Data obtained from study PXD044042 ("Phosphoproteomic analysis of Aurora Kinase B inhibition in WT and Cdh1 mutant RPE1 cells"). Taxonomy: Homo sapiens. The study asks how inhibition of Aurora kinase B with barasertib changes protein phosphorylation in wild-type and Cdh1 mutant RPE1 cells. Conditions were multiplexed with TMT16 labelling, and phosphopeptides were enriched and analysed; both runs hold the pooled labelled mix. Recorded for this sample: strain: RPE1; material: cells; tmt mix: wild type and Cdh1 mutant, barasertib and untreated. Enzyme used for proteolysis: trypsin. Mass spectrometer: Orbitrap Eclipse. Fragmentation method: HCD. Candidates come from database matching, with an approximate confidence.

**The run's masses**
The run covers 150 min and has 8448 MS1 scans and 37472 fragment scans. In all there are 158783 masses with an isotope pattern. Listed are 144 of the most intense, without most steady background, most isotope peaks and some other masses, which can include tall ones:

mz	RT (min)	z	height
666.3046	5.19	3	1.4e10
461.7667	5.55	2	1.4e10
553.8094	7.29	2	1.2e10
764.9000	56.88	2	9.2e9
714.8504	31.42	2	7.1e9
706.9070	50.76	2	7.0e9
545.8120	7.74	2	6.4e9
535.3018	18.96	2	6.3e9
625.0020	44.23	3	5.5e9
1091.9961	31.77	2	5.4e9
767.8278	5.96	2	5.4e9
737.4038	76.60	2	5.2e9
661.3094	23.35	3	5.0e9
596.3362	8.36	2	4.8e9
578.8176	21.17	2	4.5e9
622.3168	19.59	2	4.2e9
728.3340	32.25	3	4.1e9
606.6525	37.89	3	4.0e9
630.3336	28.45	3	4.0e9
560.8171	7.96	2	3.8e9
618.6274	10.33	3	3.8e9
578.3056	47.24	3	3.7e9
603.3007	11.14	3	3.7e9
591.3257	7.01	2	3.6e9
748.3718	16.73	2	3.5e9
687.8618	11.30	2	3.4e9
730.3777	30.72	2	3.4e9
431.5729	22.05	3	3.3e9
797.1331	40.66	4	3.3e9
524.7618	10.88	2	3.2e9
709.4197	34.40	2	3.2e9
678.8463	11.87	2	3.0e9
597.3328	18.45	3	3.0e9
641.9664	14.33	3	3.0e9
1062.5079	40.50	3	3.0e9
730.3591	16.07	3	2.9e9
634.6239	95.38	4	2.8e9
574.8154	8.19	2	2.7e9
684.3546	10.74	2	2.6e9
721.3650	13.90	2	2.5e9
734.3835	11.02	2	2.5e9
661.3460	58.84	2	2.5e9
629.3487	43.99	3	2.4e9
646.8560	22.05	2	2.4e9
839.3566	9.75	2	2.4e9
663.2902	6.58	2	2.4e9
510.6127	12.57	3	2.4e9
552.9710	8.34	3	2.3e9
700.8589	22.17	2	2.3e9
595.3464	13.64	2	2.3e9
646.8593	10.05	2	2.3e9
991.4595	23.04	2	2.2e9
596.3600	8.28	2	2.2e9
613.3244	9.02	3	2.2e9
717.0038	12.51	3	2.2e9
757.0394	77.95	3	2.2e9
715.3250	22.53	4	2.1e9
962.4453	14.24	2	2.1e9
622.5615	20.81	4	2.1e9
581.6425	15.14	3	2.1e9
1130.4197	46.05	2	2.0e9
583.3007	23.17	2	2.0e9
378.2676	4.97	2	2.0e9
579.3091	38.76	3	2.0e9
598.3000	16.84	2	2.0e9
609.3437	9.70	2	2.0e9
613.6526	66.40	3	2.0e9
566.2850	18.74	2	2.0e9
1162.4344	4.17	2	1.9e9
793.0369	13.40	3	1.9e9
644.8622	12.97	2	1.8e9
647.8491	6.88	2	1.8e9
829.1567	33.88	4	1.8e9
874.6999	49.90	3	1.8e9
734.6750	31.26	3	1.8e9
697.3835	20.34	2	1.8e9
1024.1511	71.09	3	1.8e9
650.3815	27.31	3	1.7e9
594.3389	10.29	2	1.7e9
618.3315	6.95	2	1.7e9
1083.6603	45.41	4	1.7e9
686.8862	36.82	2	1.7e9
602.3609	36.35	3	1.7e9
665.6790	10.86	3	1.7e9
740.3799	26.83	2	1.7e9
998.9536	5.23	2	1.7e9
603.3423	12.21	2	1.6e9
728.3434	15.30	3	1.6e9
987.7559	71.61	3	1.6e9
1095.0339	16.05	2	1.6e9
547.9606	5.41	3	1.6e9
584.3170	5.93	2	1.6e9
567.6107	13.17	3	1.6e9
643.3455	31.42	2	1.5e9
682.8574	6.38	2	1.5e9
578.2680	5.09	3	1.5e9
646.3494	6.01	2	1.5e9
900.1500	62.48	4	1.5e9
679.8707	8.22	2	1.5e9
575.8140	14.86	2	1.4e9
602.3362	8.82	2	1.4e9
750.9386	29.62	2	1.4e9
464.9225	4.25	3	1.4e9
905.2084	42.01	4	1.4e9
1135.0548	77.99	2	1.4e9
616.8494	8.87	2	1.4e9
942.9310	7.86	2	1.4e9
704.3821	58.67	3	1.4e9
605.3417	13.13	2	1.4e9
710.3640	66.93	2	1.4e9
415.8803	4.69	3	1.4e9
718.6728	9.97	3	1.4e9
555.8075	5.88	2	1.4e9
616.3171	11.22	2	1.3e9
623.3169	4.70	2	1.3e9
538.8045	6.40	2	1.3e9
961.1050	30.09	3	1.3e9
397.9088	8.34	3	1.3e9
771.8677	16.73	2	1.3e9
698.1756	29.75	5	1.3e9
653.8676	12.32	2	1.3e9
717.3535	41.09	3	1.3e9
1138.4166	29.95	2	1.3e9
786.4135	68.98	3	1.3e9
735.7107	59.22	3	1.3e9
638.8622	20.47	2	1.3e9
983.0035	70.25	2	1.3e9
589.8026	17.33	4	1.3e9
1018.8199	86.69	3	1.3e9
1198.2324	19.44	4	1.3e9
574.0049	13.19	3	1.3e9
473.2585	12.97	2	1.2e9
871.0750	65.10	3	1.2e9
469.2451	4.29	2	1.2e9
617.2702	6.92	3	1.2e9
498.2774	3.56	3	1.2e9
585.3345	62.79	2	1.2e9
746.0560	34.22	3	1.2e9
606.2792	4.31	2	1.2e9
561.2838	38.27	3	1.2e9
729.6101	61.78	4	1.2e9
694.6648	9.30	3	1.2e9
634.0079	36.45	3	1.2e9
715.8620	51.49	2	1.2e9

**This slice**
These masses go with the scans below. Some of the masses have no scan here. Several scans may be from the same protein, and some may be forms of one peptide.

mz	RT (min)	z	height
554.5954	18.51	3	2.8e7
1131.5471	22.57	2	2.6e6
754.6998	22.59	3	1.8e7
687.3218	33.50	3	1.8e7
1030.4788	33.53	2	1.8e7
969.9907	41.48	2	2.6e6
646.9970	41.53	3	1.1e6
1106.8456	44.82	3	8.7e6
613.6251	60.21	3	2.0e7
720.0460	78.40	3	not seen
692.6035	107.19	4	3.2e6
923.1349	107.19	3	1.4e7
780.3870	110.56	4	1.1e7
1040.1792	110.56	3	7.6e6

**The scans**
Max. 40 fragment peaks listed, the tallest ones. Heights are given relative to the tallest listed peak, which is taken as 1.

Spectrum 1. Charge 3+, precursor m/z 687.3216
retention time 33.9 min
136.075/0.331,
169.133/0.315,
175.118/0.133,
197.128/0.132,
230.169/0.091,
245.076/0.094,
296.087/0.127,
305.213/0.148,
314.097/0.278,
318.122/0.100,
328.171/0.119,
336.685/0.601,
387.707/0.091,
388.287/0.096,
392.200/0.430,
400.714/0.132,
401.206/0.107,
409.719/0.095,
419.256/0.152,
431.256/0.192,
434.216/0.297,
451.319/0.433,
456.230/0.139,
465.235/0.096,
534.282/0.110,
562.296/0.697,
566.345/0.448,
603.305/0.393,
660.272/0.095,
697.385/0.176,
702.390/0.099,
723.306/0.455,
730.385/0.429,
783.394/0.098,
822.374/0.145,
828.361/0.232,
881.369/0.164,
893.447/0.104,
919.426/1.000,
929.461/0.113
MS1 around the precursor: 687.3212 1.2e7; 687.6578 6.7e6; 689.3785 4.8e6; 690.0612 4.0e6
Match: [+304.2071]-GS[+79.9663]MPAYSGNNMDK[+304.2071] (99%)
Peaks accounted for: 451.319 = y1, 566.345 = y2, 697.385 = y3, 660.272 = b3, 828.361 = b5, 431.256 = b2-H3PO4, 562.296 = b3-H3PO4, 730.385 = b5-H3PO4, 893.447 = b6-H3PO4, 136.075 = imm. Y, 305.213 = intact tag

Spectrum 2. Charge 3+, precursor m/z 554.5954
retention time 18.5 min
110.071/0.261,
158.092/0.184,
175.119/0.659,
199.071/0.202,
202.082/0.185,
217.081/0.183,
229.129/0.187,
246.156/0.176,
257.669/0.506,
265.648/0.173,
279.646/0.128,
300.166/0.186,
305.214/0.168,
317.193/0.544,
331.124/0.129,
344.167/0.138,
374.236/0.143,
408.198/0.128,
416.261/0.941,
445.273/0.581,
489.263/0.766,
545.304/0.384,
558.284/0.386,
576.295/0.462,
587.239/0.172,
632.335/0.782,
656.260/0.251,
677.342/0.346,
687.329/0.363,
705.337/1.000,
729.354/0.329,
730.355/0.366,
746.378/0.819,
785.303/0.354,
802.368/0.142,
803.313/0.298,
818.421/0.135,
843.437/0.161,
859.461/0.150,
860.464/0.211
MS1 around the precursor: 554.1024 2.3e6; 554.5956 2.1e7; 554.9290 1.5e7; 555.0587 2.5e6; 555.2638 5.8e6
Match: [+304.2071]-S[+79.9663]DSELNSEVAAR (99%)
Peaks accounted for: 175.119 = y1, 246.156 = y2, 317.193 = y3, 416.261 = y4, 545.304 = y5, 632.335 = y6, 746.378 = y7, 859.461 = y8, 587.239 = b2, 803.313 = b4, 158.092 = y1-NH3, 229.129 = y2-NH3, 300.166 = y3-NH3, 729.354 = y7-NH3, 489.263 = b2-H3PO4, 576.295 = b3-H3PO4, 656.260 = b3-H2O, 705.337 = b4-H3PO4, 785.303 = b4-H2O, 818.421 = b5-H3PO4, 199.071 = SE-H2O internal, 202.082 = NS internal, 217.081 = SE internal, 331.124 = NSE internal, 305.214 = intact tag

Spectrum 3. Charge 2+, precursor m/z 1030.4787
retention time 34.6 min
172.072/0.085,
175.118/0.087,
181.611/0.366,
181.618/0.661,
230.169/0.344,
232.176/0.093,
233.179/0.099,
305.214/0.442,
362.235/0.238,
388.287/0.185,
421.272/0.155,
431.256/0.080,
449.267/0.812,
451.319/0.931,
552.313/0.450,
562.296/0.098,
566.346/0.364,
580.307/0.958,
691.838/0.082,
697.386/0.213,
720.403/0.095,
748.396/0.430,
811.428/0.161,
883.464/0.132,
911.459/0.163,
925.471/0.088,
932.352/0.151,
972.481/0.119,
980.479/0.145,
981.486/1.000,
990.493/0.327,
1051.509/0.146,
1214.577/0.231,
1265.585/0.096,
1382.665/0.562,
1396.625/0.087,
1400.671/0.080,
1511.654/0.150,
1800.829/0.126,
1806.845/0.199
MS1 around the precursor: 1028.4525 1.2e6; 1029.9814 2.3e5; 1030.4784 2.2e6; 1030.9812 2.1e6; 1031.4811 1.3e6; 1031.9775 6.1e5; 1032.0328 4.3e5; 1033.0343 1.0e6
Same neutral mass as scan 1, in a different charge state. A modification may sit on another residue here, which would move the fragments between the two sites. The peaks in common include that scan's y1, y2 and y3.
Match: [+304.2071]-GSMPAYS[+79.9663]GNNMDK[+304.2071] (99%)
Peaks accounted for: 451.319 = y1, 566.346 = y2, 697.386 = y3, 811.428 = y4, 925.471 = y5, 362.235 = b1, 449.267 = b2, 580.307 = b3, 748.396 = b5, 911.459 = b6, 1051.509 = y7-H3PO4, 1214.577 = y8-H3PO4, 1382.665 = y10-H3PO4, 691.838 = y10-H3PO4++, 431.256 = b2-H2O, 562.296 = b3-H2O, 980.479 = b7-H3PO4, 1265.585 = b10-H3PO4, 1396.625 = b11-H3PO4, 1511.654 = b12-H3PO4, 421.272 = a2, 552.313 = a3, 720.403 = a5, 883.464 = a6, 981.486 = precursor-H3PO4++, 172.072 = GN internal, 305.214 = intact tag

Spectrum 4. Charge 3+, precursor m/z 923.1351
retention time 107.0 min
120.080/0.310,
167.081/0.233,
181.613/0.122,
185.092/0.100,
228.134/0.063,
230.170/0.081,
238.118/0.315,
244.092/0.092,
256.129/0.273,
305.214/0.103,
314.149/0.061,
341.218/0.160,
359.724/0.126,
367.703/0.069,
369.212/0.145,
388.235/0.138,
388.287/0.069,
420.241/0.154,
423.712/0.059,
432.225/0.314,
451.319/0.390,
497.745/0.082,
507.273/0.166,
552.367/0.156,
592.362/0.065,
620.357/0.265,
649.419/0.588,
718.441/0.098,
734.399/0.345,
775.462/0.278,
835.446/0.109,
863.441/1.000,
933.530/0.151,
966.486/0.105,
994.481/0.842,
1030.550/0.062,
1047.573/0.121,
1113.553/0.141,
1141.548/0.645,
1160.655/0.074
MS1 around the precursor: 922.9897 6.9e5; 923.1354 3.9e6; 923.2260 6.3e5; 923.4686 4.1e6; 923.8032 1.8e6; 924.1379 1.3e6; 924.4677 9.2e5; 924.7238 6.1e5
Match: [+304.2071]-DSLNEMFPSAILNGTGS[+79.9663]PTK[+304.2071] (99%)
Peaks accounted for: 451.319 = y1, 552.367 = y2, 649.419 = y3, 420.241 = b1, 507.273 = b2, 620.357 = b3, 734.399 = b4, 863.441 = b5, 994.481 = b6, 1141.548 = b7, 718.441 = y4-H3PO4, 359.724 = y4-H3PO4++, 775.462 = y5-H3PO4, 388.235 = y5-H3PO4++, 933.530 = y7-H3PO4, 1047.573 = y8-H3PO4, 1160.655 = y9-H3PO4, 592.362 = a3, 835.446 = a5, 966.486 = a6, 1113.553 = a7, 167.081 = PS-H2O internal, 185.092 = PS internal, 228.134 = LN internal, 238.118 = PSA-H2O internal, 244.092 = NE internal, 256.129 = PSA internal, 341.218 = ILN internal, 369.212 = PSAI internal, 120.080 = imm. F, 305.214 = intact tag

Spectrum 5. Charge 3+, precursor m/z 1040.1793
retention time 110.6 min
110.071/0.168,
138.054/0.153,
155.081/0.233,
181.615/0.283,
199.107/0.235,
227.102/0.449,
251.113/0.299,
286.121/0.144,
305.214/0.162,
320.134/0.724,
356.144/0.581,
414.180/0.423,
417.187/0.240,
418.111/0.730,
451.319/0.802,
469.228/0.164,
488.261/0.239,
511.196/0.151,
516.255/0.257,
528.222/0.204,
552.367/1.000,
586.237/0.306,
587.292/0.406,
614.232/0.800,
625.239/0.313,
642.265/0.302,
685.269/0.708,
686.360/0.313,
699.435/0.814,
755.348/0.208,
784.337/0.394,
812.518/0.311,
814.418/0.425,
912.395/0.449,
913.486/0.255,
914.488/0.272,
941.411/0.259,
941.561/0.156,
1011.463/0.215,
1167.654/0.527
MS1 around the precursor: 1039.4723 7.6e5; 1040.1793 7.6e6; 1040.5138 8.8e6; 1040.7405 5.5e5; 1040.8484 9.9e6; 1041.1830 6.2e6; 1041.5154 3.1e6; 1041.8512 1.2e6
Match: [+42.0106]-AHS[+79.9663]PVAVQVPGMQNNIADPEELFTK[+304.2071] (99%)
Peaks accounted for: 451.319 = y1, 552.367 = y2, 699.435 = y3, 812.518 = y4, 941.561 = y5, 1167.654 = y7, 251.113 = b2, 418.111 = b3, 614.232 = b5, 685.269 = b6, 784.337 = b7, 912.395 = b8, 1011.463 = b9, 320.134 = b3-H3PO4, 417.187 = b4-H3PO4, 516.255 = b5-H3PO4, 587.292 = b6-H3PO4, 686.360 = b7-H3PO4, 814.418 = b8-H3PO4, 913.486 = b9-H3PO4, 586.237 = a5, 155.081 = PG internal, 199.107 = PE-CO internal, 227.102 = PE internal, 286.121 = PGM internal, 356.144 = PEE internal, 414.180 = PGMQ internal, 469.228 = PEEL internal, 528.222 = PGMQN internal, 642.265 = PGMQNN internal, 110.071 = imm. H, 305.214 = intact tag, 914.488 = b9-H3PO4 isotope

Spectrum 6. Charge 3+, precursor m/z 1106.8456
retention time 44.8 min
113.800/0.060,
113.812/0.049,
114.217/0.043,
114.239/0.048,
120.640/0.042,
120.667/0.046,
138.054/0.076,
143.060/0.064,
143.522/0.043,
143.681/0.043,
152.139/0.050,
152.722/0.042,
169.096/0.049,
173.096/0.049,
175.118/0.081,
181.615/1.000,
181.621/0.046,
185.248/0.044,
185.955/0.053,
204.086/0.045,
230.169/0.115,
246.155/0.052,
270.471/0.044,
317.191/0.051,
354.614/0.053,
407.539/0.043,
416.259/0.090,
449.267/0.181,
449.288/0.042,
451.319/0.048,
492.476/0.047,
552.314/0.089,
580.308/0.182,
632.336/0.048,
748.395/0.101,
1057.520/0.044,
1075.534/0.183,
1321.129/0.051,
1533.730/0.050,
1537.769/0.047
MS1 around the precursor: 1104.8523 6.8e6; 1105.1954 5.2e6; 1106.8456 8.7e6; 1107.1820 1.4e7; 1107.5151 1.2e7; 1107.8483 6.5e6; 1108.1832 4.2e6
Relative to scan 3, the neutral mass is about 1258.57 Da heavier. Shared peaks include scan 3's b2, b3 and b5.
Match: [+304.2071]-GSMPAYS[+79.9663]GNNMDK[+304.2071]SDSELNSEVAAR (55%); alternatively [+304.2071]-GSMPAY[+79.9663]SGNNMDK[+304.2071]SDSELNSEVAAR (15%); alternatively [+304.2071]-GSMPAYSGNNMDK[+304.2071]S[+79.9663]DSELNSEVAAR (15%)
Too few site-determining ions to place the modification firmly.
Peaks accounted for (first sequence): 175.118 = y1, 246.155 = y2, 317.191 = y3, 416.259 = y4, 632.336 = y6, 1075.534 = y10, 449.267 = b2, 580.308 = b3, 748.395 = b5, 1057.520 = y10-H2O, 1321.129 = y22-H3PO4++, 552.314 = a3

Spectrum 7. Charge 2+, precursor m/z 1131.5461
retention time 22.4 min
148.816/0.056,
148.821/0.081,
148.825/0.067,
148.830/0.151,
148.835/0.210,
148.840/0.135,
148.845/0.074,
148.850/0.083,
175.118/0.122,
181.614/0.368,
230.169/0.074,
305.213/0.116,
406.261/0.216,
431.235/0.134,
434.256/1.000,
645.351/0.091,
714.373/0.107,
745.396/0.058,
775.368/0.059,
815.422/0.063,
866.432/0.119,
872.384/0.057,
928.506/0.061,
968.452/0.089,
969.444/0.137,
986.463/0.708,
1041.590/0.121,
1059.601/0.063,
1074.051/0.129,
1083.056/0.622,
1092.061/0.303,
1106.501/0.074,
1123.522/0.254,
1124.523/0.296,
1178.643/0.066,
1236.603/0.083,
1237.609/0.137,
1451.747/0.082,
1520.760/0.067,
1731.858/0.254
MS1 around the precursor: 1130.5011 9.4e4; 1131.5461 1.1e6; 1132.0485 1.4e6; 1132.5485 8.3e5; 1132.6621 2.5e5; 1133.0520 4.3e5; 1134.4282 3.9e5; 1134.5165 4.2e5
Match: [+304.2071]-EPNS[+79.9663]TILHPNGGTEQGAR (70%); alternatively [+304.2071]-EPNST[+79.9663]ILHPNGGTEQGAR (30%)
Too few site-determining ions to place the modification firmly.
Peaks accounted for (first sequence): 175.118 = y1, 431.235 = y4, 775.368 = y8, 986.463 = y10, 1123.522 = y11, 1236.603 = y12, 434.256 = b1, 645.351 = b3, 872.384 = y9-NH3, 968.452 = y10-H2O, 969.444 = y10-NH3, 1106.501 = y11-NH3, 714.373 = b4-H3PO4, 815.422 = b5-H3PO4, 928.506 = b6-H3PO4, 1041.590 = b7-H3PO4, 1178.643 = b8-H3PO4, 406.261 = a1, 305.213 = intact tag, 1124.523 = y11 isotope

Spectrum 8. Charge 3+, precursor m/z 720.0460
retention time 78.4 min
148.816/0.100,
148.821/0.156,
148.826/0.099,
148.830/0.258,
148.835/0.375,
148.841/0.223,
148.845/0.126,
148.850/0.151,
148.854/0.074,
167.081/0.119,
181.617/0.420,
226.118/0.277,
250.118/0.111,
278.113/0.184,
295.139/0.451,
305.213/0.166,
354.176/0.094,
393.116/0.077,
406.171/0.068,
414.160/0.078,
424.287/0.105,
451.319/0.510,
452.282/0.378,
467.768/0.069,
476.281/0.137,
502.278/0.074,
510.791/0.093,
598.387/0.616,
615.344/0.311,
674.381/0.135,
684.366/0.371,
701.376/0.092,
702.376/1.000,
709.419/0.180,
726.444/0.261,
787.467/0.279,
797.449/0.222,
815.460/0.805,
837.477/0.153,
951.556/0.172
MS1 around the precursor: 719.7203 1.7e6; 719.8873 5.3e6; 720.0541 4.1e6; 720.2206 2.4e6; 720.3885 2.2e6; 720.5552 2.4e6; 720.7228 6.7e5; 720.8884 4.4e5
Match: [+304.2071]-FYSLPQS[+79.9663]PQQFK[+304.2071] (99%)
Peaks accounted for: 451.319 = y1, 598.387 = y2, 726.444 = y3, 951.556 = y5, 476.281 = y5++, 452.282 = b1, 615.344 = b2, 702.376 = b3, 815.460 = b4, 709.419 = y3-NH3, 837.477 = y4-NH3, 467.768 = y5-NH3++, 510.791 = y6-H3PO4++, 684.366 = b3-H2O, 797.449 = b4-H2O, 424.287 = a1, 674.381 = a3, 787.467 = a4, 226.118 = PQ internal, 354.176 = PQQ internal, 393.116 = PQS[+79.9663] internal, 305.213 = intact tag

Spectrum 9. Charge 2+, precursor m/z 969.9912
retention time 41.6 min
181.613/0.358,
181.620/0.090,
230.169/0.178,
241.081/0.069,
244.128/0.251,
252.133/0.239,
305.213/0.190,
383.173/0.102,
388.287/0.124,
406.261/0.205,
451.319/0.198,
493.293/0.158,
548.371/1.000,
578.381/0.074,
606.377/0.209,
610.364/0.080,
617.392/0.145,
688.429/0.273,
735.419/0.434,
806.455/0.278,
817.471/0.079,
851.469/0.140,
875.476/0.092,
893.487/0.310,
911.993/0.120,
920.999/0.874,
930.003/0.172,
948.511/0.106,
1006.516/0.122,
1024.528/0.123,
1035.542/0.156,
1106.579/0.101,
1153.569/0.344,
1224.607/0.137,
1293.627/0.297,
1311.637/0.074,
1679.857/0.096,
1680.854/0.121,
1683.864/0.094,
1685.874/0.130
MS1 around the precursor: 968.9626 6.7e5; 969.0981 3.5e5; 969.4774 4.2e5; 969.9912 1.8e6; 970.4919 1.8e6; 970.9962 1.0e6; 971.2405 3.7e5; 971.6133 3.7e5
Match: [+304.2071]-TSLEASMEAS[+79.9663]PK[+304.2071] (99%)
Peaks accounted for: 451.319 = y1, 548.371 = y2, 406.261 = b1, 493.293 = b2, 606.377 = b3, 735.419 = b4, 806.455 = b5, 893.487 = b6, 1024.528 = b7, 1153.569 = b8, 1224.607 = b9, 617.392 = y3-H3PO4, 688.429 = y4-H3PO4, 817.471 = y5-H3PO4, 948.511 = y6-H3PO4, 1035.542 = y7-H3PO4, 1106.579 = y8-H3PO4, 875.476 = b6-H2O, 1006.516 = b7-H2O, 1293.627 = b10-H3PO4, 578.381 = a3, 920.999 = precursor-H3PO4++, 305.213 = intact tag

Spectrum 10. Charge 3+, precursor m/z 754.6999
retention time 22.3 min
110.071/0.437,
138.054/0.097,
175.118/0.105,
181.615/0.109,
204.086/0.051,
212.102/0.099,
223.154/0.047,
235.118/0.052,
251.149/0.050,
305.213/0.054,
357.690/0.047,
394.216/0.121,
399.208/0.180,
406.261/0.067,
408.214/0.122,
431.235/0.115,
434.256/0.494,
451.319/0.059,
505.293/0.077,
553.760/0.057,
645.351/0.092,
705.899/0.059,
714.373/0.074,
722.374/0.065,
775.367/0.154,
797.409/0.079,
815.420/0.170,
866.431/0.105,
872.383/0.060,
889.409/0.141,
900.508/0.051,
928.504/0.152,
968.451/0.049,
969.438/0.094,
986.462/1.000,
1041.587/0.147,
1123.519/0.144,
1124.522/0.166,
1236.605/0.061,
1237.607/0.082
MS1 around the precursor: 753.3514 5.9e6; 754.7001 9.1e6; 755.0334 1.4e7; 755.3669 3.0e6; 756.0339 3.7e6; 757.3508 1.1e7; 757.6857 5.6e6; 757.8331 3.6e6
Match: [+304.2071]-EPNS[+79.9663]TILHPNGGTEQGAR (90%); alternatively [+304.2071]-EPNST[+79.9663]ILHPNGGTEQGAR (5%)
Too few site-determining ions to place the modification firmly.
Peaks accounted for (first sequence): 175.118 = y1, 431.235 = y4, 775.367 = y8, 889.409 = y9, 986.462 = y10, 1123.519 = y11, 1236.605 = y12, 434.256 = b1, 645.351 = b3, 872.383 = y9-NH3, 968.451 = y10-H2O, 969.438 = y10-NH3, 714.373 = b4-H3PO4, 815.420 = b5-H3PO4, 928.504 = b6-H3PO4, 1041.587 = b7-H3PO4, 406.261 = a1, 212.102 = PN internal, 223.154 = LH-CO internal, 235.118 = HP internal, 251.149 = LH internal, 110.071 = imm. H, 305.213 = intact tag, 1124.522 = y11 isotope, 1237.607 = y12 isotope

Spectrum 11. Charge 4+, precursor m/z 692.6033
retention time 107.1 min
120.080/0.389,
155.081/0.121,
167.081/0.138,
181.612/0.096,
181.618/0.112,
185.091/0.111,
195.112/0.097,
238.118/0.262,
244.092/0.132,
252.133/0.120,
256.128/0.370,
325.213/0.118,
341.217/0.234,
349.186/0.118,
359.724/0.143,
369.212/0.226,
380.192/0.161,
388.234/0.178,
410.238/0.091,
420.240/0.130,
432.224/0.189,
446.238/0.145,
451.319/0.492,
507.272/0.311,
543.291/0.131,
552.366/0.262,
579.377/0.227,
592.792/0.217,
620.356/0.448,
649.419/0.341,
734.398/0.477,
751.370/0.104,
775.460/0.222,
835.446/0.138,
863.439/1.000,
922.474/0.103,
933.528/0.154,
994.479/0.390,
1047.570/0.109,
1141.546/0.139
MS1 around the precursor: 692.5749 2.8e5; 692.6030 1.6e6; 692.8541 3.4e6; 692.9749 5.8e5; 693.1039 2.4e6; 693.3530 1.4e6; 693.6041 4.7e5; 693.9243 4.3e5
The same neutral mass as scan 4, at another charge and at about the same time. Shared peaks include that scan's b3, b4, b5, b6, b7, y1, y2 and y3.
Match: [+304.2071]-DSLNEMFPSAILNGTGS[+79.9663]PTK[+304.2071] (99%)
Peaks accounted for: 451.319 = y1, 552.366 = y2, 649.419 = y3, 325.213 = y3++, 420.240 = b1, 507.272 = b2, 620.356 = b3, 734.398 = b4, 863.439 = b5, 994.479 = b6, 1141.546 = b7, 359.724 = y4-H3PO4++, 775.460 = y5-H3PO4, 388.234 = y5-H3PO4++, 933.528 = y7-H3PO4, 1047.570 = y8-H3PO4, 835.446 = a5, 167.081 = PS-H2O internal, 185.091 = PS internal, 238.118 = PSA-H2O internal, 244.092 = NE internal, 256.128 = PSA internal, 341.217 = ILN internal, 369.212 = PSAI internal, 120.080 = imm. F

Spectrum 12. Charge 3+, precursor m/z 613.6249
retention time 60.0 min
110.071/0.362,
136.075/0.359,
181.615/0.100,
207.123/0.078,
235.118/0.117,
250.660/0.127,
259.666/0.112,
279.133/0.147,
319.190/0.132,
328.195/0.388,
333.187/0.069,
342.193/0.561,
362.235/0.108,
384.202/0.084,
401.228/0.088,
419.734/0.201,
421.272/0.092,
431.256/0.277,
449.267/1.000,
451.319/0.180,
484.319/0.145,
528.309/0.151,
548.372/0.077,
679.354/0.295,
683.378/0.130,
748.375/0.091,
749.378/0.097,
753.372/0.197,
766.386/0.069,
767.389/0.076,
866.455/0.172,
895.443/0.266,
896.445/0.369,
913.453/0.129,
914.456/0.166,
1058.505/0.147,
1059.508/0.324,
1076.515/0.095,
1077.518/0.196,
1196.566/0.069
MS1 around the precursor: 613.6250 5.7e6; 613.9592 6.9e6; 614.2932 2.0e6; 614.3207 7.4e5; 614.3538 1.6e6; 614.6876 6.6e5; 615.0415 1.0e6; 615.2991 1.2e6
Match: [+304.2071]-GSPHYFS[+79.9663]PFRPY (80%); alternatively [+304.2071]-GSPHY[+79.9663]FSPFRPY (15%)
Too few site-determining ions to place the modification firmly.
Peaks accounted for (first sequence): 279.133 = y2, 679.354 = y5, 362.235 = b1, 449.267 = b2, 683.378 = b4, 342.193 = b4++, 748.375 = y6-H3PO4, 895.443 = y7-H3PO4, 1058.505 = y8-H3PO4, 431.256 = b2-H2O, 528.309 = b3-H2O, 333.187 = b4-H2O++, 421.272 = a2, 207.123 = PH-CO internal, 235.118 = PH internal, 401.228 = PFR internal, 110.071 = imm. H, 136.075 = imm. Y

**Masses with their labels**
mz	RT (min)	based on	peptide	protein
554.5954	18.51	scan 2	[+304.2071]-S[+79.9663]DSELNSEVAAR	CYBRD1
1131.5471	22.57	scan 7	[+304.2071]-EPNS[+79.9663]TILHPNGGTEQGAR (site uncertain)	CYBRD1
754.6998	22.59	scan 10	[+304.2071]-EPNS[+79.9663]TILHPNGGTEQGAR (site uncertain)	CYBRD1
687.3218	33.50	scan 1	[+304.2071]-GS[+79.9663]MPAYSGNNMDK[+304.2071]	CYBRD1
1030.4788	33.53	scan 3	[+304.2071]-GSMPAYS[+79.9663]GNNMDK[+304.2071]	CYBRD1
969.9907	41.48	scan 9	[+304.2071]-TSLEASMEAS[+79.9663]PK[+304.2071]	MAP7D3
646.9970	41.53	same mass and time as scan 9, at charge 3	[+304.2071]-TSLEASMEAS[+79.9663]PK[+304.2071]	MAP7D3
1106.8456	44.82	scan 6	[+304.2071]-GSMPAYS[+79.9663]GNNMDK[+304.2071]SDSELNSEVAAR (site uncertain)	CYBRD1
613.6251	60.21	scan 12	[+304.2071]-GSPHYFS[+79.9663]PFRPY (site uncertain)	SRSF9
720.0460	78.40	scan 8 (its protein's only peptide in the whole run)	[+304.2071]-FYSLPQS[+79.9663]PQQFK[+304.2071]	DARS2 (rests on one peptide)
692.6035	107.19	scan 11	[+304.2071]-DSLNEMFPSAILNGTGS[+79.9663]PTK[+304.2071]	MAP7D3
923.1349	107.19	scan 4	[+304.2071]-DSLNEMFPSAILNGTGS[+79.9663]PTK[+304.2071]	MAP7D3
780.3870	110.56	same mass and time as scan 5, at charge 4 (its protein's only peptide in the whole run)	[+42.0106]-AHS[+79.9663]PVAVQVPGMQNNIADPEELFTK[+304.2071]	STK26 (rests on one peptide)
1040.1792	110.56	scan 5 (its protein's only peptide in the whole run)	[+42.0106]-AHS[+79.9663]PVAVQVPGMQNNIADPEELFTK[+304.2071]	STK26 (rests on one peptide)

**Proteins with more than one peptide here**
- Scans 1, 2, 3, 6, 7 and 10: 4 peptides of Plasma membrane ascorbate-dependent reductase CYBRD1 (CYBRD1, Q53TN4). These scans cover residues 229-271 of its 286 residues.
- Scans 4, 9 and 11: 2 peptides of MAP7 domain-containing protein 3 (MAP7D3, Q8IWC1). These scans cover residues 452-463 and 754-773 of its 876 residues.